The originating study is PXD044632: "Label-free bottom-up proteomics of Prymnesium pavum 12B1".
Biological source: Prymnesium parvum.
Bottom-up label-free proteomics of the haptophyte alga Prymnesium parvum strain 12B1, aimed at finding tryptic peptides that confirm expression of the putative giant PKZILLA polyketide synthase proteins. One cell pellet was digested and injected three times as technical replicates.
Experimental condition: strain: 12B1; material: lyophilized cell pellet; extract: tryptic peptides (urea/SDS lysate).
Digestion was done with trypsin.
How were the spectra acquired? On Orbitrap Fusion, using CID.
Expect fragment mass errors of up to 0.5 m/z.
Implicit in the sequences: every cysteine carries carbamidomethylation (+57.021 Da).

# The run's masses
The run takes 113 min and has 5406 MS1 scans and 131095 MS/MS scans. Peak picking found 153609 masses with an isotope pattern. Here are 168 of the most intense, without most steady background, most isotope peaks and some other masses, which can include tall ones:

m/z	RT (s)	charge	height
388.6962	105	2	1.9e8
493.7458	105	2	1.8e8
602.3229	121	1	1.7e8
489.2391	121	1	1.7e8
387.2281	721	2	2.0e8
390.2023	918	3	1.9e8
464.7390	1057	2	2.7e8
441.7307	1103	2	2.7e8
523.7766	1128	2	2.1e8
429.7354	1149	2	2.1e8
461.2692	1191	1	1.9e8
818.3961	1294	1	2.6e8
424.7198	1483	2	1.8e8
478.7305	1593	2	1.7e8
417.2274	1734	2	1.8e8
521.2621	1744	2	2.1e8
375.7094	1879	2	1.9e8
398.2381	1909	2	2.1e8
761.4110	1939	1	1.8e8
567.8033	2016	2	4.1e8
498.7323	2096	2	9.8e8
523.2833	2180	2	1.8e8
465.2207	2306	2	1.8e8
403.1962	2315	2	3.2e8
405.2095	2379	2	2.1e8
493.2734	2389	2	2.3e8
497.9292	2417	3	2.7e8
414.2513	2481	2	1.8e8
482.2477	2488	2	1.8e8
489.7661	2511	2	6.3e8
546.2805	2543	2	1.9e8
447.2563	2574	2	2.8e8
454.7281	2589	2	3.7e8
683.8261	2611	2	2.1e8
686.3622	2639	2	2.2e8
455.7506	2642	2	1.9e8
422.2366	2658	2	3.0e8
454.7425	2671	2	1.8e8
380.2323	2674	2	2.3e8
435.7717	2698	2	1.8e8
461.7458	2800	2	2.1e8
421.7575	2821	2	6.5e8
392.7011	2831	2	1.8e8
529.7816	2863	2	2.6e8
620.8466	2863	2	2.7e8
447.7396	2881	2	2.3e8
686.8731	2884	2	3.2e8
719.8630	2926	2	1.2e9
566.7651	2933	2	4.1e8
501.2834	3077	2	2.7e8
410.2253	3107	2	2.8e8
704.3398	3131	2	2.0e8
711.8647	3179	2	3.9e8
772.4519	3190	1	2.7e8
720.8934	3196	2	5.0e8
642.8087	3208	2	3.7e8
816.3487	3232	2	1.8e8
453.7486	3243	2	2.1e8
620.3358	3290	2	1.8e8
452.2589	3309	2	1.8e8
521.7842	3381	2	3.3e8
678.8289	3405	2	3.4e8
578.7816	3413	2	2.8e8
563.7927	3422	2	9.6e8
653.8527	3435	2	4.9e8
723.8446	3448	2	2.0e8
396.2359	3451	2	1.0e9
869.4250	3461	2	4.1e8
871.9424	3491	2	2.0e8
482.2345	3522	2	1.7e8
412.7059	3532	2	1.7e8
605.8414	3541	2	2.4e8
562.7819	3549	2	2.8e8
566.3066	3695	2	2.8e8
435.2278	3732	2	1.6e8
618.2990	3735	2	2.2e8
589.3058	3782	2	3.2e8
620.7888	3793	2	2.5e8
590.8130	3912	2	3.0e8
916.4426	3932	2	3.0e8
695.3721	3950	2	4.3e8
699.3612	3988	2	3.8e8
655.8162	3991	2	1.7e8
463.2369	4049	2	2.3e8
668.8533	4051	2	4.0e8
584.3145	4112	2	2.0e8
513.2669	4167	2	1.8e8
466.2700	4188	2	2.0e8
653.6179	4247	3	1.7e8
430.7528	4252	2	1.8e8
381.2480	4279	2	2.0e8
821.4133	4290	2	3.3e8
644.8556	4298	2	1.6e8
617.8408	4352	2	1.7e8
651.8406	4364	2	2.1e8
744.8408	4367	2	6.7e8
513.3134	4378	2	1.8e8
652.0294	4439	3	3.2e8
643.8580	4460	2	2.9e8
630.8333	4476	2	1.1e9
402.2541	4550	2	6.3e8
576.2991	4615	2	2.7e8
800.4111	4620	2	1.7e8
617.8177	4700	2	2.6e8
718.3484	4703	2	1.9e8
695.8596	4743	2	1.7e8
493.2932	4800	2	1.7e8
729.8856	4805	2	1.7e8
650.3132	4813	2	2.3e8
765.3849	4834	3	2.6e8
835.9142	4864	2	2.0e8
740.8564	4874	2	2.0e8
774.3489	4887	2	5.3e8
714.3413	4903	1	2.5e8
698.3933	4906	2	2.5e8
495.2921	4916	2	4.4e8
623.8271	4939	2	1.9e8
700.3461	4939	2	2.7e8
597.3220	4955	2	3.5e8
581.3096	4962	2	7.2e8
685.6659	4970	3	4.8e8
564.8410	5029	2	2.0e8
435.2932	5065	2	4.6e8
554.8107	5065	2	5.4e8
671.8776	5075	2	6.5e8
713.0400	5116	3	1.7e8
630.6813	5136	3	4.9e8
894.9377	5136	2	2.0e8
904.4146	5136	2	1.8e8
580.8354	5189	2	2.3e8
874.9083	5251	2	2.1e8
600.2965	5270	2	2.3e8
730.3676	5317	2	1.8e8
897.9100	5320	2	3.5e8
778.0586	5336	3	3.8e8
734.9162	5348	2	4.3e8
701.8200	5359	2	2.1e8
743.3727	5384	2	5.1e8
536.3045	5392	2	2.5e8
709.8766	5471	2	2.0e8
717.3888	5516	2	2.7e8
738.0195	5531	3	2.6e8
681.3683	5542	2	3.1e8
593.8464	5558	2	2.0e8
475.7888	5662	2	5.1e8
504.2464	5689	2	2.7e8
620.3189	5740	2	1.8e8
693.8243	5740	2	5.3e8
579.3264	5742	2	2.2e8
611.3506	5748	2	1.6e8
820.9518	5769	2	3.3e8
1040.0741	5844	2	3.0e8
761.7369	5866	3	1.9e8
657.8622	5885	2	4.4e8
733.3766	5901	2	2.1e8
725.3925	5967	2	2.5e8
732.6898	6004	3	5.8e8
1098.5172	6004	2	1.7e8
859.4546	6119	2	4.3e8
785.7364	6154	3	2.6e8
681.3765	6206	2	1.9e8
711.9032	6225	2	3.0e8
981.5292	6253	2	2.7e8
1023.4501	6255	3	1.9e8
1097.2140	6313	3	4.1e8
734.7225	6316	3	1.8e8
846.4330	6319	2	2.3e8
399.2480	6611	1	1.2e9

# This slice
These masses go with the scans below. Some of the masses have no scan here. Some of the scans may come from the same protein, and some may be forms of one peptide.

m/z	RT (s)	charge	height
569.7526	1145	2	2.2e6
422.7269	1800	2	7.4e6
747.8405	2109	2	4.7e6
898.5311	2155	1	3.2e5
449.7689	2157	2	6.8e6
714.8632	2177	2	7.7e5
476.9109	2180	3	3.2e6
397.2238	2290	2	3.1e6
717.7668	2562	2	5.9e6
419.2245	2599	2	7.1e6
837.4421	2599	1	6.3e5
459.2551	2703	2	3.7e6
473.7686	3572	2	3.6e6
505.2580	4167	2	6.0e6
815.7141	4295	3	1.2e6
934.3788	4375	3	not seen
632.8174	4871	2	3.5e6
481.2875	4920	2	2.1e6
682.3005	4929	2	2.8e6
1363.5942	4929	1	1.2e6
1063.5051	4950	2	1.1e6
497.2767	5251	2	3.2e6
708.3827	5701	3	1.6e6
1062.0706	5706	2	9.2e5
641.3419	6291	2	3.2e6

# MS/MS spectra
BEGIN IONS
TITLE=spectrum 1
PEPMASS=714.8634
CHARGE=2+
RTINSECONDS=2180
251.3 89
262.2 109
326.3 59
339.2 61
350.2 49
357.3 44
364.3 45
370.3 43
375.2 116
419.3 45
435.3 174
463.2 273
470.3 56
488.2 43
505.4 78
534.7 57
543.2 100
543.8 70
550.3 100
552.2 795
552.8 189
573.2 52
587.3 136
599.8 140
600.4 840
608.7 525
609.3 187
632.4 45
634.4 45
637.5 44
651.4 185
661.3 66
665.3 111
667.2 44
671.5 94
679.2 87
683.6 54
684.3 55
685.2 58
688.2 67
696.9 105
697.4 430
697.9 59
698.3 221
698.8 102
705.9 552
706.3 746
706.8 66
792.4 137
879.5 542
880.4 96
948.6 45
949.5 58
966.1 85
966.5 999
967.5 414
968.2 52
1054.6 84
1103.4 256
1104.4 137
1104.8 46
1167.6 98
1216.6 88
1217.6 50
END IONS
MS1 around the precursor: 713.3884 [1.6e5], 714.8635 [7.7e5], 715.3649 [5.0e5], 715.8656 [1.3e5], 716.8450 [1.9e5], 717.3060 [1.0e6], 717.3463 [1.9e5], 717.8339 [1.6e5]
Fragment annotation:
m/z 262.2: y2 +SR
m/z 375.2: y3 +I
m/z 632.4: y5 +QE
m/z 792.4: y6 +C
m/z 879.5: y7 +S
m/z 966.5: y8 +S
m/z 1103.4: y9 +H
m/z 552.2: y9++
m/z 1216.6: y10 +L
m/z 608.7: y10++
m/z 665.3: y11++ +L
m/z 326.3: b3 +VLL
m/z 463.2: b4 +H
m/z 550.3: b5 +S
m/z 637.5: b6 +S
m/z 1054.6: b9 +CQE
m/z 1167.6: b10 +I
m/z 357.3: y3-H2O
m/z 948.6: y8-H2O
m/z 949.5: y8-NH3
m/z 543.2: y9-H2O++
m/z 599.8: y10-H2O++
m/z 435.3: a4
m/z 705.9: parent-H2O++
m/z 880.4: y7 13C
m/z 967.5: y8 13C
m/z 1104.4: y9 13C
m/z 1217.6: y10 13C
Candidate peptides:
1. VLLHSSCQEISR [99%]
From: Uncharacterized protein (AB1Y20_011637, A0AB34IIS2)

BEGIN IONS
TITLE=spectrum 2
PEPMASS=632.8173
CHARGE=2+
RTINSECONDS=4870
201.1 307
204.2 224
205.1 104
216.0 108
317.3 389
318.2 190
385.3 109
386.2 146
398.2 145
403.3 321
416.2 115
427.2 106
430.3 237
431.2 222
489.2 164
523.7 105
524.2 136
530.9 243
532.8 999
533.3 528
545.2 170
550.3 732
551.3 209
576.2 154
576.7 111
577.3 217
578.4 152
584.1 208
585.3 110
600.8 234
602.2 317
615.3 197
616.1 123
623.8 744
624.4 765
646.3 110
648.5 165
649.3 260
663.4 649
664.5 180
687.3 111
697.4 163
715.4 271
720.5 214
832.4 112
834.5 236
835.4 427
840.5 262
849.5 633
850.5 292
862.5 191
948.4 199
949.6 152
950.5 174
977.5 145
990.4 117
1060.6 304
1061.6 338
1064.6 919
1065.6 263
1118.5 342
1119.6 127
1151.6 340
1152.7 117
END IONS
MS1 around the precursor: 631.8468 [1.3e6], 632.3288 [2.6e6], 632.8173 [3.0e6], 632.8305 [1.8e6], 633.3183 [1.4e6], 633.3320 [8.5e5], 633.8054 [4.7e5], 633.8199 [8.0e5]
Fragment annotation: -
Candidate peptides: not identified

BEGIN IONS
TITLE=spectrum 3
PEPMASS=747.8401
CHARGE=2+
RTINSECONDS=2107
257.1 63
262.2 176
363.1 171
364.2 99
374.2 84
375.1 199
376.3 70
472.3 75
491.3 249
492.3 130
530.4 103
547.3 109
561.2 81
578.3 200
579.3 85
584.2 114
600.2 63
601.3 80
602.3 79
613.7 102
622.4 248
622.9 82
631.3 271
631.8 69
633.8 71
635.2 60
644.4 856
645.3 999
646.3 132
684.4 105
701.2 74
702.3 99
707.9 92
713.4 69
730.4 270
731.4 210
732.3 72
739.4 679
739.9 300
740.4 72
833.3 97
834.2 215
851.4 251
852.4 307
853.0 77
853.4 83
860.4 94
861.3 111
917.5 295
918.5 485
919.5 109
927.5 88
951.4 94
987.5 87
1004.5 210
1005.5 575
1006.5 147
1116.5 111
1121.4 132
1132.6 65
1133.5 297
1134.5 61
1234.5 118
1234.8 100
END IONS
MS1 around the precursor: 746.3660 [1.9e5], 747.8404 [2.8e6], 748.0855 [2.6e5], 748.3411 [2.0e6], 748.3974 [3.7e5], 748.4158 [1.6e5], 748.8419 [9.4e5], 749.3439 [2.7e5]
Fragment annotation:
m/z 262.2: y2 +SR
m/z 375.1: y3 +I
m/z 547.3: y5 +GD
m/z 644.4: y6 +P
m/z 860.4: y8 +DT
m/z 917.5: y9 +G
m/z 1004.5: y10 +S
m/z 1132.6: y11 +Q
m/z 363.1: b3 +YAQ
m/z 491.3: b4 +Q
m/z 578.3: b5 +S
m/z 635.2: b6 +G
m/z 851.4: b8 +DT
m/z 1005.5: b10 +PG
m/z 472.3: y4-H2O
m/z 833.3: b8-H2O
m/z 987.5: b10-H2O or y10-NH3
m/z 376.3: y3 13C
m/z 579.3: b5 13C
m/z 1006.5: b10 13C
Candidate peptides:
1. YAQQSGDTPGDISR [99%]
From: EF-hand domain-containing protein (AB1Y20_020046, A0AB34JW43)

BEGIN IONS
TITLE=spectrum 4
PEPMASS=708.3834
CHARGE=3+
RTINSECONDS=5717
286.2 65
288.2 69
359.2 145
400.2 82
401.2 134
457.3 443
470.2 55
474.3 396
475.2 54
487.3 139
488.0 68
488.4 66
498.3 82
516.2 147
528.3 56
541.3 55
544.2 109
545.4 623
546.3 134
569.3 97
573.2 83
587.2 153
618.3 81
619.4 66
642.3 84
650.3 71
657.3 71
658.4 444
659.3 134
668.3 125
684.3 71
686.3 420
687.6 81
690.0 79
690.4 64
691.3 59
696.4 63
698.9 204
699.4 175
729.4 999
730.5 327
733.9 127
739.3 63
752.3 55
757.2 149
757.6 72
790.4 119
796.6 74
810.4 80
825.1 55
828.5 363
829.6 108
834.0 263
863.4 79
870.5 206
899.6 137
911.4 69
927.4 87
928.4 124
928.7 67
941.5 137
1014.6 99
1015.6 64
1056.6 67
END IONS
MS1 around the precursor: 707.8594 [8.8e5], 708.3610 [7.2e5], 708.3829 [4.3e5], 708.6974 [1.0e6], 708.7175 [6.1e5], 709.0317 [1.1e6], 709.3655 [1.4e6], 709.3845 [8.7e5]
Fragment annotation:
m/z 400.2: y3 +PQR
m/z 457.3: y4 +G
m/z 544.2: y5 +S
m/z 657.3: y6 +L
m/z 359.2: b4
m/z 642.3: b7 +ALV
m/z 729.4: b8 +S
m/z 828.5: b9 +V
m/z 733.9: b17++
m/z 790.4: b18++ +L
m/z 834.0: b19++ +S
m/z 286.2: y2-NH3
m/z 810.4: b9-H2O
m/z 825.1: b19-H2O++
m/z 730.5: b8 13C
m/z 829.6: b9 13C
Candidate peptides:
1. TAEGALVSVPASAGALALSGPQR [90%]
From: Uncharacterized protein (AB1Y20_012705, A0AB34IJG7)

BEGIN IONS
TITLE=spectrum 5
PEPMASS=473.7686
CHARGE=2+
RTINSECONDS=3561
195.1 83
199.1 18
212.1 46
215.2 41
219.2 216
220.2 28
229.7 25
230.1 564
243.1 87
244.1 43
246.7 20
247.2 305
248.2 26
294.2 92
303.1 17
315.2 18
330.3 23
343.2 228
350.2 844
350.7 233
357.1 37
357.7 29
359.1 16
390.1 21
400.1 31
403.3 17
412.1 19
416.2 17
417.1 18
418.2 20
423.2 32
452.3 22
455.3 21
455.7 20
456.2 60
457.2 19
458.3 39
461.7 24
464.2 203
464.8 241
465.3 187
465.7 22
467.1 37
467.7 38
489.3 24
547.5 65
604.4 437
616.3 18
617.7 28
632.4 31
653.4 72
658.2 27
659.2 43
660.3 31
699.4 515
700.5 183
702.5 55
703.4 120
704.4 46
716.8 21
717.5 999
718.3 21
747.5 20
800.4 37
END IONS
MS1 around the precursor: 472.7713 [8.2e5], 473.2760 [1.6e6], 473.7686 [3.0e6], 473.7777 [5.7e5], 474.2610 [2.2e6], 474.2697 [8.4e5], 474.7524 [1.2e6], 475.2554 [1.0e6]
Fragment annotation:
m/z 294.2: y2 +FK
m/z 604.4: y6
m/z 717.5: y7 +L
m/z 230.1: b2 +TQ
m/z 343.2: b3 +L
m/z 400.1: b4 +G
m/z 653.4: b7 +PGV
m/z 800.4: b8 +F
m/z 212.1: b2-H2O
m/z 315.2: a3
m/z 464.8: parent-H2O++
m/z 718.3: y7 13C
Candidate peptides:
1. TQLGPGVFK [98%]
From: Rubredoxin-like domain-containing protein (AB1Y20_018277, A0AB34JP58)

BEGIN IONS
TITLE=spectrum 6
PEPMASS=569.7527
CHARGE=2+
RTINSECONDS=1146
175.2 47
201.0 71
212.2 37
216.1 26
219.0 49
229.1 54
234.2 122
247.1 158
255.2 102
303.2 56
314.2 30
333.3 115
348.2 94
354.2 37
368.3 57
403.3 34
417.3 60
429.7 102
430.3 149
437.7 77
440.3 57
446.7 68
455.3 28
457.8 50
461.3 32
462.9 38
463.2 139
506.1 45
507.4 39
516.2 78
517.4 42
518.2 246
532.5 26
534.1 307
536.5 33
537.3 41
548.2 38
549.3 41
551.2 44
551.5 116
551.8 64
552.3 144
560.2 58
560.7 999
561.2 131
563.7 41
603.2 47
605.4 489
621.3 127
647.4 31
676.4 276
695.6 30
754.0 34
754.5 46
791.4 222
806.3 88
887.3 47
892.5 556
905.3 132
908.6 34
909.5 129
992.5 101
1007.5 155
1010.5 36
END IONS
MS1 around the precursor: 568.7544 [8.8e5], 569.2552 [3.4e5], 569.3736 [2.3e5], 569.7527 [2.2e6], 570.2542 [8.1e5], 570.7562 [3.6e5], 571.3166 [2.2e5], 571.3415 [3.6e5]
Fragment annotation:
m/z 234.2: y2 +SK
m/z 333.3: y3 +V
m/z 461.3: y4 +Q
m/z 518.2: y5 +G
m/z 605.4: y6 +S
m/z 303.2: y6++
m/z 676.4: y7 +A
m/z 791.4: y8 +D
m/z 892.5: y9 +T
m/z 446.7: y9++
m/z 1007.5: y10 +D
m/z 247.1: b2 +MD
m/z 348.2: b3 +T
m/z 463.2: b4 +D
m/z 534.1: b5 +A
m/z 621.3: b6 +S
m/z 806.3: b8 +GQ
m/z 905.3: b9 +V
m/z 992.5: b10 +S
m/z 216.1: y2-H2O
m/z 229.1: b2-H2O
m/z 516.2: b5-H2O
m/z 603.2: b6-H2O
m/z 219.0: a2
m/z 560.7: parent-H2O++
Candidate peptides:
1. MDTDASGQVSK [99%]
From: EF-hand domain-containing protein (AB1Y20_011141, A0AB34IL00)

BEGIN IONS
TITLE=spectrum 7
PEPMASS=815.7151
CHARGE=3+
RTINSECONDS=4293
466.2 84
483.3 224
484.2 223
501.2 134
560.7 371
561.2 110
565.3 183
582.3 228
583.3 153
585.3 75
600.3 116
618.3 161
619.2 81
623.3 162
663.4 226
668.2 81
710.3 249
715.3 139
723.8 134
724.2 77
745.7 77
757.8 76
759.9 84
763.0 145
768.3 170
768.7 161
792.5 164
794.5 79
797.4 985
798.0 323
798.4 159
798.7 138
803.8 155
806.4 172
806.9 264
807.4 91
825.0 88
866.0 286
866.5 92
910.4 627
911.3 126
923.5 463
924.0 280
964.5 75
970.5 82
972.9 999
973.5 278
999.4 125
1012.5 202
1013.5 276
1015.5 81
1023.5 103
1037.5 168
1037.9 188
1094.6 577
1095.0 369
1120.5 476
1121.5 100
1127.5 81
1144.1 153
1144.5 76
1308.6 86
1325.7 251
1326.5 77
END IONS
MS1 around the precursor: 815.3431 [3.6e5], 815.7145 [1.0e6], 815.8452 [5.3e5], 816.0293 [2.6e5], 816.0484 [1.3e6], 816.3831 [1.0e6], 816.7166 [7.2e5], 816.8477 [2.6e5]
Fragment annotation:
m/z 623.3: y5
m/z 710.3: y6 +S
m/z 797.4: y7 +S
m/z 910.4: y8 +I
m/z 1023.5: y9 +I
m/z 1120.5: y10 +P
m/z 560.7: y10++
m/z 723.8: y13++ +PTQ
m/z 792.5: y14++ +H
m/z 866.0: y15++ +F
m/z 923.5: y16++ +D
m/z 972.9: y17++ +V
m/z 1037.9: y18++ +E
m/z 1094.6: y19++ +N
m/z 1144.1: y20++ +V
m/z 501.2: b5
m/z 600.3: b6 +V
m/z 715.3: b7 +D
m/z 999.4: b9 +FH
m/z 1325.7: b12 +PTQ
m/z 663.4: b12++
m/z 768.3: b14++ +PI
m/z 825.0: b15++ +I
m/z 483.3: b5-H2O
m/z 582.3: b6-H2O
m/z 911.3: y8 13C
m/z 1121.5: y10 13C
Candidate peptides:
1. GTVNEVDFHPTQPIISSCSNDK [99%]
From: Uncharacterized protein (AB1Y20_012705, A0AB34IJG7)

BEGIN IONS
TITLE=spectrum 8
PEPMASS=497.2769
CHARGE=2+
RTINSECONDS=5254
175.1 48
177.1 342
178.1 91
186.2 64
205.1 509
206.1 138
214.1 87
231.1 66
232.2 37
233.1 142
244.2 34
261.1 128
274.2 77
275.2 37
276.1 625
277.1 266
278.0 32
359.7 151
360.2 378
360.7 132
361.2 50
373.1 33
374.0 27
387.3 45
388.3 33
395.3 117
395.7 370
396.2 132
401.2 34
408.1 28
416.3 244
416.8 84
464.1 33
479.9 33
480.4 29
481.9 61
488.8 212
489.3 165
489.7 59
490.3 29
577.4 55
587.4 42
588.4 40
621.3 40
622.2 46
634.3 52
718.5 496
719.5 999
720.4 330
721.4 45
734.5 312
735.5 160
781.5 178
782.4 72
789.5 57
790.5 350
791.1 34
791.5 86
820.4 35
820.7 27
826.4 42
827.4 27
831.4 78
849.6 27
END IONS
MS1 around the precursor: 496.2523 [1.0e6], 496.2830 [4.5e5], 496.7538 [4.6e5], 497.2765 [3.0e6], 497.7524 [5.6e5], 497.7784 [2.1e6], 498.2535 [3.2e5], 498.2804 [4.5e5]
Fragment annotation:
m/z 175.1: y1 +R
m/z 274.2: y2 +V
m/z 387.3: y3 +L
m/z 621.3: y5 +SF
m/z 718.5: y6 +P
m/z 359.7: y6++
m/z 789.5: y7 +A
m/z 395.7: y7++
m/z 205.1: b2 +GF
m/z 276.1: b3 +A
m/z 373.1: b4 +P
m/z 177.1: a2
Candidate peptides:
1. GFAPSFLVR [99%]
From: Uncharacterized protein (AB1Y20_011637, A0AB34IIS2)

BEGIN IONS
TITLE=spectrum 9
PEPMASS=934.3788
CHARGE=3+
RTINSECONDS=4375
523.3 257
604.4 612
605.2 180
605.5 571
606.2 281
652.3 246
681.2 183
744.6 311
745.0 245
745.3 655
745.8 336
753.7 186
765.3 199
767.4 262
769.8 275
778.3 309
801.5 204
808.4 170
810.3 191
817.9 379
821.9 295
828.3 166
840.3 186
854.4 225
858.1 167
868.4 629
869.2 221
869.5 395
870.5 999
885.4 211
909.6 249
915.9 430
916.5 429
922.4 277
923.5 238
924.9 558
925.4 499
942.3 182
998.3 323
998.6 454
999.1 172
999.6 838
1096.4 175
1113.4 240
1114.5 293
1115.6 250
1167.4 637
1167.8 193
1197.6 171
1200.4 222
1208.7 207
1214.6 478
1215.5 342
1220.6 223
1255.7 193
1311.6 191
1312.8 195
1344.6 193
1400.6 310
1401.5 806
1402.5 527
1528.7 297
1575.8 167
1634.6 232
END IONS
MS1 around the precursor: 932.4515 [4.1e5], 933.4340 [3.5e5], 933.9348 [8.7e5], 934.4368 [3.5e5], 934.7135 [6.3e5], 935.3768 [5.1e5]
Fragment annotation:
m/z 810.3: y7
m/z 1167.4: y10 +PFL
m/z 745.3: b7
m/z 1634.6: b15
m/z 817.9: b15++
m/z 1220.6: y11-H2O
Candidate peptides:
1. GHSSYVNSCCPANEAPFLCTGSDDR [60%]
2. none of these [40%]
From: Uncharacterized protein (AB1Y20_012705, A0AB34IJG7), if the peptide is right

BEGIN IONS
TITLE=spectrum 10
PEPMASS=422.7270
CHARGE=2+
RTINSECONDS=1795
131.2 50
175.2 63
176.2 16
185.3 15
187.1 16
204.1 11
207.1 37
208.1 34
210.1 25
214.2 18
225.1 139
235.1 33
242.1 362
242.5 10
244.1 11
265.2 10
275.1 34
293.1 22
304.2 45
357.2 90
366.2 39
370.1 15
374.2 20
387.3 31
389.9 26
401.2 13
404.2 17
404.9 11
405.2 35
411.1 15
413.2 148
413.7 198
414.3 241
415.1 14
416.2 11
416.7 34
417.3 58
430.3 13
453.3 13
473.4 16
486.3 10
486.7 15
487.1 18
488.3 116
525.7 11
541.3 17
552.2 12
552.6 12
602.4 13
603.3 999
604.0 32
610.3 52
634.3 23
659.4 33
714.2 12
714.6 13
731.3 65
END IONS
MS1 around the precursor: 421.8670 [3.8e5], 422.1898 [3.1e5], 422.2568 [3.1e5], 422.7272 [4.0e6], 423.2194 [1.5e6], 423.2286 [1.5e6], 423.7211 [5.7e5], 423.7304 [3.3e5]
Fragment annotation:
m/z 175.2: y1 +R
m/z 304.2: y2 +E
m/z 417.3: y3 +L
m/z 488.3: y4 +A
m/z 603.3: y5 +D
m/z 731.3: y6 +Q
m/z 366.2: y6++
m/z 242.1: b2 +LQ
m/z 357.2: b3 +D
m/z 225.1: b2-NH3
m/z 413.7: parent-H2O++
Candidate peptides:
1. LQDALER [95%]
From: Rubredoxin-like domain-containing protein (AB1Y20_018277, A0AB34JP58)

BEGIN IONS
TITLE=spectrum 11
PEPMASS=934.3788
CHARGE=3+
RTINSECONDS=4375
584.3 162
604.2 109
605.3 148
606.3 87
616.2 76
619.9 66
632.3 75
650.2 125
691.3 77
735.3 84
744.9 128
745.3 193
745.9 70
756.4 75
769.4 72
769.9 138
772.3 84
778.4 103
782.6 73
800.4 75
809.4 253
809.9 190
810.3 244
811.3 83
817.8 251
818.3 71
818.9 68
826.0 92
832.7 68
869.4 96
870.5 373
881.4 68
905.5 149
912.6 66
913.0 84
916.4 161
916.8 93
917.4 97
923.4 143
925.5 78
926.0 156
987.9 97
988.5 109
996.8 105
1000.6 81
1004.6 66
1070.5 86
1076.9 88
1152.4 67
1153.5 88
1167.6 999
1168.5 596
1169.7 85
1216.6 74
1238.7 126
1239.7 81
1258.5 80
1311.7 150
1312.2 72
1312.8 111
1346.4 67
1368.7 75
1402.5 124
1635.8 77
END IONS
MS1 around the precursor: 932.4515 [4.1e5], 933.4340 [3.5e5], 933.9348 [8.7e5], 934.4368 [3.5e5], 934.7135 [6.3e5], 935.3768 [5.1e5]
Fragment annotation:
m/z 650.2: y6
m/z 923.4: y8 +LC
m/z 1070.5: y9 +F
m/z 1167.6: y10 +P
m/z 584.3: y10++
m/z 1238.7: y11 +A
m/z 619.9: y11++
m/z 905.5: y16++
m/z 745.3: b7
m/z 1152.4: b10 +SCC
m/z 782.6: b14++
m/z 817.8: b15++ +A
m/z 996.8: b18++ +PFL
m/z 632.3: y6-H2O
m/z 1168.5: y10 13C
m/z 1239.7: y11 13C
Candidate peptides:
1. GHSSYVNSCCPANEAPFLCTGSDDR [90%]
From: Uncharacterized protein (AB1Y20_012705, A0AB34IJG7)

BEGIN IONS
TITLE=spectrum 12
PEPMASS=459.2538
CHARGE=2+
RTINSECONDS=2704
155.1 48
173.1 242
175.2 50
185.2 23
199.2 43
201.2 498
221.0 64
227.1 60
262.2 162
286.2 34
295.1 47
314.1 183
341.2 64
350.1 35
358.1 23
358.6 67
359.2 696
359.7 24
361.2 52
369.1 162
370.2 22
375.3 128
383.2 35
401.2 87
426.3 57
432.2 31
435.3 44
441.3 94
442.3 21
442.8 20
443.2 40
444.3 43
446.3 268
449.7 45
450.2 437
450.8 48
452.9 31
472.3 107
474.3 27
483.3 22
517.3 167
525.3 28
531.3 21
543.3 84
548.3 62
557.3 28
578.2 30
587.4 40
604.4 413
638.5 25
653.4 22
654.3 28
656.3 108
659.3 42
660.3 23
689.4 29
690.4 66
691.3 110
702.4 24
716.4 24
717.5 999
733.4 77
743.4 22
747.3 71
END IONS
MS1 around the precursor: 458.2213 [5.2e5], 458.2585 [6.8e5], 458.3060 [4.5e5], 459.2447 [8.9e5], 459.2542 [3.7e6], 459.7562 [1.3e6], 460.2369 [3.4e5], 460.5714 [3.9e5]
Fragment annotation:
m/z 175.2: y1 +R
m/z 262.2: y2 +S
m/z 375.3: y3 +L
m/z 446.3: y4 +A
m/z 517.3: y5 +A
m/z 604.4: y6 +S
m/z 717.5: y7 +L
m/z 359.2: y7++
m/z 201.2: b2 +AE
m/z 314.1: b3 +L
m/z 401.2: b4 +S
m/z 472.3: b5 +A
m/z 543.3: b6 +A
m/z 656.3: b7 +L
m/z 743.4: b8 +S
m/z 383.2: b4-H2O
m/z 525.3: b6-H2O
m/z 638.5: b7-H2O
m/z 173.1: a2
m/z 286.2: a3
m/z 450.2: parent-H2O++
Candidate peptides:
1. AELSAALSR [99%]
From: EF-hand domain-containing protein (AB1Y20_011141, A0AB34IL00)

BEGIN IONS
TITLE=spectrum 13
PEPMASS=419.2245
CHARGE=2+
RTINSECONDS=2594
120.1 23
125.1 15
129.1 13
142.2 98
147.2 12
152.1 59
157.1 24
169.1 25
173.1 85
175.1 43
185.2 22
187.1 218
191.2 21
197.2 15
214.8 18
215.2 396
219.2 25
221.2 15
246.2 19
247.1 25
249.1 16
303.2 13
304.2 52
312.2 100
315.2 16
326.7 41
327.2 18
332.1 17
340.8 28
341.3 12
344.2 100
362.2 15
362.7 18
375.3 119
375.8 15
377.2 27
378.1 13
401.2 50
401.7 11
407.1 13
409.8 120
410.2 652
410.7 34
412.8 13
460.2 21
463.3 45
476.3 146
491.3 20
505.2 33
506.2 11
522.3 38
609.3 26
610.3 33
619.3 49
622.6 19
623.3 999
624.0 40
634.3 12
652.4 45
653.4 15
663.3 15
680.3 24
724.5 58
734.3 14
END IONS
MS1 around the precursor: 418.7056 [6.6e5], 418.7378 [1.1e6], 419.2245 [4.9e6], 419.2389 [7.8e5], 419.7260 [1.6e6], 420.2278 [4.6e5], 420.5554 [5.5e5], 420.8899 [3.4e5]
Fragment annotation:
m/z 175.1: y1 +R
m/z 304.2: y2 +E
m/z 375.3: y3 +A
m/z 476.3: y4 +T
m/z 623.3: y5 +F
m/z 312.2: y5++
m/z 724.5: y6 +T
m/z 215.2: b2 +LT
m/z 463.3: b4 +FT
m/z 157.1: y1-H2O
m/z 344.2: b3-H2O
m/z 187.1: a2
m/z 410.2: parent-H2O++
m/z 120.1: Imm-F
Candidate peptides:
1. LTFTAER [99%]
From: Rubredoxin-like domain-containing protein (AB1Y20_018277, A0AB34JP58)

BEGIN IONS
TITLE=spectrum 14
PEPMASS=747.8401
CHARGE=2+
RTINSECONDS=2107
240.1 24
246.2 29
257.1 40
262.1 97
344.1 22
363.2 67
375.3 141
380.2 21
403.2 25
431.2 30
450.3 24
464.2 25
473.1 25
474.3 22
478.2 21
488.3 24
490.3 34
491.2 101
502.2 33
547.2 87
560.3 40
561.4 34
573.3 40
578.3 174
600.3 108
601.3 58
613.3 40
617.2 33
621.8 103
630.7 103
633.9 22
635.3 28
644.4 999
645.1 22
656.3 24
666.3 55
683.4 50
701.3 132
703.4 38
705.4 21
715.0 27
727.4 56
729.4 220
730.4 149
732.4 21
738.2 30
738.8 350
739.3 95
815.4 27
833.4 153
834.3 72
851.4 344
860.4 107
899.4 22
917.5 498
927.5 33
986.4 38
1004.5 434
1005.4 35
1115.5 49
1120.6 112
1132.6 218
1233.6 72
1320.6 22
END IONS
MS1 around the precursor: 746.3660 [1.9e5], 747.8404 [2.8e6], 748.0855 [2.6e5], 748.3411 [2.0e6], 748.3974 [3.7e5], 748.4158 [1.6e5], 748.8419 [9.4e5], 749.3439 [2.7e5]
The same precursor as scan 3 and at about the same time. Recurring here: that scan's y2, y3, y5, y6, y8, y9, y10 and y11.
Fragment annotation:
m/z 262.1: y2 +SR
m/z 375.3: y3 +I
m/z 490.3: y4 +D
m/z 547.2: y5 +G
m/z 644.4: y6 +P
m/z 860.4: y8 +DT
m/z 917.5: y9 +G
m/z 1004.5: y10 +S
m/z 1132.6: y11 +Q
m/z 630.7: y12++ +Q
m/z 666.3: y13++ +A
m/z 363.2: b3 +YAQ
m/z 491.2: b4 +Q
m/z 578.3: b5 +S
m/z 635.3: b6 +G
m/z 851.4: b8 +DT
m/z 1120.6: b11 +PGD
m/z 1233.6: b12 +I
m/z 1320.6: b13 +S
m/z 727.4: y7-H2O
m/z 899.4: y9-H2O
m/z 986.4: y10-H2O
m/z 1115.5: y11-NH3
m/z 621.8: y12-H2O++
m/z 474.3: b4-NH3
m/z 560.3: b5-H2O
m/z 617.2: b6-H2O
m/z 732.4: b7-H2O
m/z 833.4: b8-H2O
m/z 738.8: parent-H2O++
Candidate peptides:
1. YAQQSGDTPGDISR [99%]
From: EF-hand domain-containing protein (AB1Y20_020046, A0AB34JW43)

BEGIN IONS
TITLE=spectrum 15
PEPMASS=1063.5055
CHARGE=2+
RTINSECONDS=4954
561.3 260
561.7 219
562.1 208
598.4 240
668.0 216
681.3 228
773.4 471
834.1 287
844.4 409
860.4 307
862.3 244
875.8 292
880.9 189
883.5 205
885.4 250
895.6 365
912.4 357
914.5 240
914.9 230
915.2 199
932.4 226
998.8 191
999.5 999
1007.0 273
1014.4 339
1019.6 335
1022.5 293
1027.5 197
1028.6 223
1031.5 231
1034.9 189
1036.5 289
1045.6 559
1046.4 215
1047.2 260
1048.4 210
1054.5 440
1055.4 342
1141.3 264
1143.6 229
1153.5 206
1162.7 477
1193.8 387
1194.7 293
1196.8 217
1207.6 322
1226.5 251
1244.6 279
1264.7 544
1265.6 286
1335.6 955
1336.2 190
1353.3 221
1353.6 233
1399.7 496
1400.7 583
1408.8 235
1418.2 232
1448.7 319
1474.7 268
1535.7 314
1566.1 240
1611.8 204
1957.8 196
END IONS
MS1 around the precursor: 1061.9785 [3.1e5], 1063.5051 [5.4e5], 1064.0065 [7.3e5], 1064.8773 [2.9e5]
Fragment annotation:
m/z 561.3: y5
m/z 773.4: y7 +PD
m/z 844.4: y8 +A
m/z 1207.6: y11 +PHE
m/z 1264.7: y12 +G
m/z 1335.6: y13 +A
m/z 1448.7: y14 +I
m/z 1535.7: y15 +S
m/z 862.3: b8
m/z 1153.5: b11 +GPH
m/z 1353.6: b13 +EA
m/z 912.4: b18++
m/z 1054.5: parent-H2O++
Candidate peptides:
1. NFDTLSIAGPHEAPDLGSER [99%]
From: Uncharacterized protein (AB1Y20_011637, A0AB34IIS2)

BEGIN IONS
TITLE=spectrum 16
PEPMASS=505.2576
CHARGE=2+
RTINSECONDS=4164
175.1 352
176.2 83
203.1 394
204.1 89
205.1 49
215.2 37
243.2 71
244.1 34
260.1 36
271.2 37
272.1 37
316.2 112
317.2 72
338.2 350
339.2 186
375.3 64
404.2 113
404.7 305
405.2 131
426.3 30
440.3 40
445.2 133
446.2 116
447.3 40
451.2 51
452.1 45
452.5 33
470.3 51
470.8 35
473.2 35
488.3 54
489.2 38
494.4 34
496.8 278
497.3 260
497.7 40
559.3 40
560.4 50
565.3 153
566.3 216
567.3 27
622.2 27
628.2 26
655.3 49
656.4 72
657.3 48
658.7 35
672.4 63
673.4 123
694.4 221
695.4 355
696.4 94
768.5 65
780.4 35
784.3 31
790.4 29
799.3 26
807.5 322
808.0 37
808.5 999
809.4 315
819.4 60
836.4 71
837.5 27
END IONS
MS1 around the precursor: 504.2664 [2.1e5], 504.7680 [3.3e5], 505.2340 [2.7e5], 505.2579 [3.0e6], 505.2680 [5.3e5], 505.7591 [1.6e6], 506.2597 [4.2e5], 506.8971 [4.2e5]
Fragment annotation:
m/z 338.2: y2 +YR
m/z 565.3: y4 +NL
m/z 694.4: y5 +E
m/z 807.5: y6 +L
m/z 404.7: y6++
m/z 203.1: b2 +AM
m/z 316.2: b3 +L
m/z 445.2: b4 +E
m/z 559.3: b5 +N
m/z 672.4: b6 +L
m/z 655.3: b6-NH3
m/z 175.1: y1 or a2
Candidate peptides:
1. AMLENLYR [99%]
From: Rubredoxin-like domain-containing protein (AB1Y20_018277, A0AB34JP58)

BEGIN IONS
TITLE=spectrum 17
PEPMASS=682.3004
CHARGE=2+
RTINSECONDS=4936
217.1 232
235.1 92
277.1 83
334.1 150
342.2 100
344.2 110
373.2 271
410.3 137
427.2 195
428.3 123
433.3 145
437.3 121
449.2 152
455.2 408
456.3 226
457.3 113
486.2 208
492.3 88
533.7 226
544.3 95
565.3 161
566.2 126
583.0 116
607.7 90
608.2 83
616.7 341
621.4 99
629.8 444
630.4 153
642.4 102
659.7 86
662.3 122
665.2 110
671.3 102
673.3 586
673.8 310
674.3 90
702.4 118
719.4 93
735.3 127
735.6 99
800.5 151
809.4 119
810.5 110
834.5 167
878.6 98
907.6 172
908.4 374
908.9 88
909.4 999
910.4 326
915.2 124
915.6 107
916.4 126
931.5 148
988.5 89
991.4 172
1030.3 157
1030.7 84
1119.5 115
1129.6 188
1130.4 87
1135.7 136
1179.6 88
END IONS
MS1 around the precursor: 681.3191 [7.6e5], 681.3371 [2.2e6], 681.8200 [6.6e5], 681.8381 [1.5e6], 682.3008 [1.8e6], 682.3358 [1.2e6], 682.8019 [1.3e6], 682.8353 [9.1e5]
Fragment annotation:
m/z 235.1: y2 +ES
m/z 449.2: y4 +DV
m/z 702.4: y7 +GPV
m/z 931.5: y9 +DN
m/z 433.3: b4
m/z 662.3: b6 +DN
m/z 719.4: b7 +G
m/z 1129.6: b11
m/z 217.1: y2-H2O
m/z 334.1: y3 or b3
m/z 673.3: parent-H2O++
m/z 1130.4: b11 13C
Candidate peptides:
1. DAFVDNGPVDVES [99%]
From: Rubredoxin-like domain-containing protein (AB1Y20_018277, A0AB34JP58)

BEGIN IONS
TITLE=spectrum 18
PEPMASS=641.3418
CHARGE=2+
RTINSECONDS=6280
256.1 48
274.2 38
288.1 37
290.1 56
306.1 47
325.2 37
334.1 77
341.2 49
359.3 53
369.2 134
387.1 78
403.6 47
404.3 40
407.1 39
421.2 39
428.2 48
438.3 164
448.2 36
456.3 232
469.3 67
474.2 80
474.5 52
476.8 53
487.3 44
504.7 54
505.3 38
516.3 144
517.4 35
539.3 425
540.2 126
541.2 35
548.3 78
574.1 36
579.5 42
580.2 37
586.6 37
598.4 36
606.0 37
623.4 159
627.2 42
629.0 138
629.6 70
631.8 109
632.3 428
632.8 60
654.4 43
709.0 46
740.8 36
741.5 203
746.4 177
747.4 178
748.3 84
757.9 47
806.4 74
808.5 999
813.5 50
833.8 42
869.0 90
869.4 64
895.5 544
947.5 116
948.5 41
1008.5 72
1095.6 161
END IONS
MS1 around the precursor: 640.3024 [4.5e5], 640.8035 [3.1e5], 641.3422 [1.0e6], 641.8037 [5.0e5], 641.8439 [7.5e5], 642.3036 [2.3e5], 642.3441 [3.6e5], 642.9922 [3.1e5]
Fragment annotation:
m/z 469.3: y3 +FFR
m/z 598.4: y4 +E
m/z 808.5: y6 +PI
m/z 895.5: y7 +S
m/z 1008.5: y8 +L
m/z 1095.6: y9 +S
m/z 274.2: b3 +VSS
m/z 387.1: b4 +L
m/z 474.2: b5 +S
m/z 813.5: b8 +PIE
m/z 539.3: y9-H2O++
m/z 256.1: b3-H2O
m/z 369.2: b4-H2O
m/z 456.3: b5-H2O
m/z 359.3: a4
m/z 632.3: parent-H2O++
Candidate peptides:
1. VSSLSPIEFFR [99%]
From: EF-hand domain-containing protein (AB1Y20_011141, A0AB34IL00)

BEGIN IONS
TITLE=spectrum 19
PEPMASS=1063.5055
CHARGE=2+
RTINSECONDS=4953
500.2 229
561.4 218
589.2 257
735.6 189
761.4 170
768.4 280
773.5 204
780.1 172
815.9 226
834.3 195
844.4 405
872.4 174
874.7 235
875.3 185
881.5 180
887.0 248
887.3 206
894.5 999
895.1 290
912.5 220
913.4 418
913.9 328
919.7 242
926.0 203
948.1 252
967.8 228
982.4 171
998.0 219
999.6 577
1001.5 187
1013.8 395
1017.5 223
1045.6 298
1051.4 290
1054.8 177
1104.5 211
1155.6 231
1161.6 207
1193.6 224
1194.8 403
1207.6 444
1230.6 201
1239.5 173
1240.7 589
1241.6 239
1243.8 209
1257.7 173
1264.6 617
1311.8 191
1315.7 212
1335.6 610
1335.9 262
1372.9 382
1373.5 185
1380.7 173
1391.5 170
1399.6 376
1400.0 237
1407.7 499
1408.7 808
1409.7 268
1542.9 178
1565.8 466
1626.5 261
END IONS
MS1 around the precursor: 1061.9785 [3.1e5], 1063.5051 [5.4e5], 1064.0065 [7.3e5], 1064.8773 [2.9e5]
The same precursor as scan 15 and at about the same time. Shared peaks include scan 15's y5, y8, y11, y12 and y13.
Fragment annotation:
m/z 561.4: y5
m/z 844.4: y8 +APD
m/z 1207.6: y11 +PHE
m/z 1264.6: y12 +G
m/z 1335.6: y13 +A
m/z 768.4: y15++ +SI
m/z 1565.8: b15
m/z 773.5: y7 or b7-H2O
Candidate peptides:
1. NFDTLSIAGPHEAPDLGSER [90%]
From: Uncharacterized protein (AB1Y20_011637, A0AB34IIS2)

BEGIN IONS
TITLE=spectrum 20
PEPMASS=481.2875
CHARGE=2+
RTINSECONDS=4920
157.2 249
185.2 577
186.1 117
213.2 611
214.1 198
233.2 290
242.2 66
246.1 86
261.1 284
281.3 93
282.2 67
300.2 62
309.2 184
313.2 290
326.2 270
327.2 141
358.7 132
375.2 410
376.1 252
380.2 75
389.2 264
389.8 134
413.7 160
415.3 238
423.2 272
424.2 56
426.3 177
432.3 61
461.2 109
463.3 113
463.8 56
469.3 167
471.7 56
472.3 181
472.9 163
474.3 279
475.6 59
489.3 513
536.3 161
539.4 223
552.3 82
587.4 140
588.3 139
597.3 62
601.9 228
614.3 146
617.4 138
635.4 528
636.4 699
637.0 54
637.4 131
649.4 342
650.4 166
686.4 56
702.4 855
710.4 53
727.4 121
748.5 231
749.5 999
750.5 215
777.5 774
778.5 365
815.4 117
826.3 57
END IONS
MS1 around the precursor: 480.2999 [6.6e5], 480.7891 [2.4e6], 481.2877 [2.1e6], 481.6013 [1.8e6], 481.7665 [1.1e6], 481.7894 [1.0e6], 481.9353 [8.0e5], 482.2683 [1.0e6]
Fragment annotation:
m/z 423.2: y3 +FEK
m/z 536.3: y4 +I
m/z 649.4: y5 +L
m/z 777.5: y6 +Q
m/z 389.2: y6++
m/z 185.2: b2 +AI
m/z 313.2: b3 +Q
m/z 426.3: b4 +L
m/z 539.4: b5 +I
m/z 686.4: b6 +F
m/z 815.4: b7 +E
m/z 380.2: y6-H2O++
m/z 157.2: a2
m/z 472.3: parent-H2O++
m/z 424.2: y3 13C
m/z 650.4: y5 13C
m/z 778.5: y6 13C
Candidate peptides:
1. AIQLIFEK [99%]
From: EF-hand domain-containing protein (AB1Y20_011141, A0AB34IL00)

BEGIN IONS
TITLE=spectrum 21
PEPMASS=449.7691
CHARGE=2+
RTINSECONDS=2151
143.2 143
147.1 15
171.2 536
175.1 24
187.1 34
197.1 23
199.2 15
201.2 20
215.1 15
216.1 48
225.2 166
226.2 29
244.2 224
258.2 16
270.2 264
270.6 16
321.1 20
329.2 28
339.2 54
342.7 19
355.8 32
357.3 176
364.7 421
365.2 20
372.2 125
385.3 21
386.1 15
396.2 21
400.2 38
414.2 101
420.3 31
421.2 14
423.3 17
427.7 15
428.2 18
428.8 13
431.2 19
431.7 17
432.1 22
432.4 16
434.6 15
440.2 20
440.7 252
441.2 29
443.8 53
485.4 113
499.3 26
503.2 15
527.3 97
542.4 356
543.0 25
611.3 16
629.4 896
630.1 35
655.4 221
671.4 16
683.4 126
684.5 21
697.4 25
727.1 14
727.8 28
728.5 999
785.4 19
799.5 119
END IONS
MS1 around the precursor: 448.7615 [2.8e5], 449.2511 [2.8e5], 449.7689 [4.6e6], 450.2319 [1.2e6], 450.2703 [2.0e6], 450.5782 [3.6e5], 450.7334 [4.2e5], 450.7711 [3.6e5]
Fragment annotation:
m/z 244.2: y2 +PK
m/z 372.2: y3 +Q
m/z 485.4: y4 +L
m/z 542.4: y5 +G
m/z 629.4: y6 +S
m/z 728.5: y7 +V
m/z 364.7: y7++
m/z 799.5: y8 +A
m/z 400.2: y8++
m/z 171.2: b2 +VA
m/z 270.2: b3 +V
m/z 357.3: b4 +S
m/z 414.2: b5 +G
m/z 527.3: b6 +L
m/z 655.4: b7 +Q
m/z 339.2: b4-H2O
m/z 396.2: b5-H2O
m/z 143.2: a2
m/z 329.2: a4
m/z 440.7: parent-H2O++
Candidate peptides:
1. VAVSGLQPK [99%]
From: Rubredoxin-like domain-containing protein (AB1Y20_018277, A0AB34JP58)

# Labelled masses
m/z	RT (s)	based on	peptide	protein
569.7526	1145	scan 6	MDTDASGQVSK	EF-hand domain-containing protein (A0AB34IL00)
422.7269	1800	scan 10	LQDALER	Rubredoxin-like domain-containing protein (A0AB34JP58)
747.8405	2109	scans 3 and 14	YAQQSGDTPGDISR	EF-hand domain-containing protein (A0AB34JW43)
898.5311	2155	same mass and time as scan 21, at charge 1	VAVSGLQPK	Rubredoxin-like domain-containing protein (A0AB34JP58)
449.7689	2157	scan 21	VAVSGLQPK	Rubredoxin-like domain-containing protein (A0AB34JP58)
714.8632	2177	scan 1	VLLHSSCQEISR	Uncharacterized protein (A0AB34IIS2)
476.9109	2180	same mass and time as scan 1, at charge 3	VLLHSSCQEISR	Uncharacterized protein (A0AB34IIS2)
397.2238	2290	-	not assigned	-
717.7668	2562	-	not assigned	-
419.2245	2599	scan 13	LTFTAER	Rubredoxin-like domain-containing protein (A0AB34JP58)
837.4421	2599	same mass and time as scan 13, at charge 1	LTFTAER	Rubredoxin-like domain-containing protein (A0AB34JP58)
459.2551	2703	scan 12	AELSAALSR	EF-hand domain-containing protein (A0AB34IL00)
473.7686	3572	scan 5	TQLGPGVFK	Rubredoxin-like domain-containing protein (A0AB34JP58)
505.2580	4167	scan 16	AMLENLYR	Rubredoxin-like domain-containing protein (A0AB34JP58)
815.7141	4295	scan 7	GTVNEVDFHPTQPIISSCSNDK	Uncharacterized protein (A0AB34IJG7)
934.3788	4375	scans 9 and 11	GHSSYVNSCCPANEAPFLCTGSDDR	Uncharacterized protein (A0AB34IJG7)
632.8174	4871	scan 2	not assigned	-
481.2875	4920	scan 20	AIQLIFEK	EF-hand domain-containing protein (A0AB34IL00)
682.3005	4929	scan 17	DAFVDNGPVDVES	Rubredoxin-like domain-containing protein (A0AB34JP58)
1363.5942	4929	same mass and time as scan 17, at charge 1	DAFVDNGPVDVES	Rubredoxin-like domain-containing protein (A0AB34JP58)
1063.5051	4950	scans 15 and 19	NFDTLSIAGPHEAPDLGSER	Uncharacterized protein (A0AB34IIS2)
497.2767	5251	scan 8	GFAPSFLVR	Uncharacterized protein (A0AB34IIS2)
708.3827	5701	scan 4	TAEGALVSVPASAGALALSGPQR	Uncharacterized protein (A0AB34IJG7)
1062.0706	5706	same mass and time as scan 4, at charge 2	TAEGALVSVPASAGALALSGPQR	Uncharacterized protein (A0AB34IJG7)
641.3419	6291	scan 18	VSSLSPIEFFR	EF-hand domain-containing protein (A0AB34IL00)

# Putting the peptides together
- Scans 1, 8, 15 and 19: 3 peptides of Uncharacterized protein (AB1Y20_011637, A0AB34IIS2). These scans cover residues 108-116 and 207-238 of its 358 residues.
- Scans 4, 7 and 11: 3 peptides of Uncharacterized protein (AB1Y20_012705, A0AB34IJG7). These scans cover residues 24-46, 144-168 and 323-344 of its 353 residues. Scan 9 may belong here too.
- Scans 5, 10, 13, 16, 17 and 21: 6 peptides of Rubredoxin-like domain-containing protein (AB1Y20_018277, A0AB34JP58). These scans cover residues 60-68, 151-159, 219-225, 254-261, 317-323 and 397-409 of its 409 residues.
- Scans 6, 12, 18 and 20: 4 peptides of EF-hand domain-containing protein (AB1Y20_011141, A0AB34IL00). These scans cover residues 108-118, 283-302 and 309-316 of its 369 residues.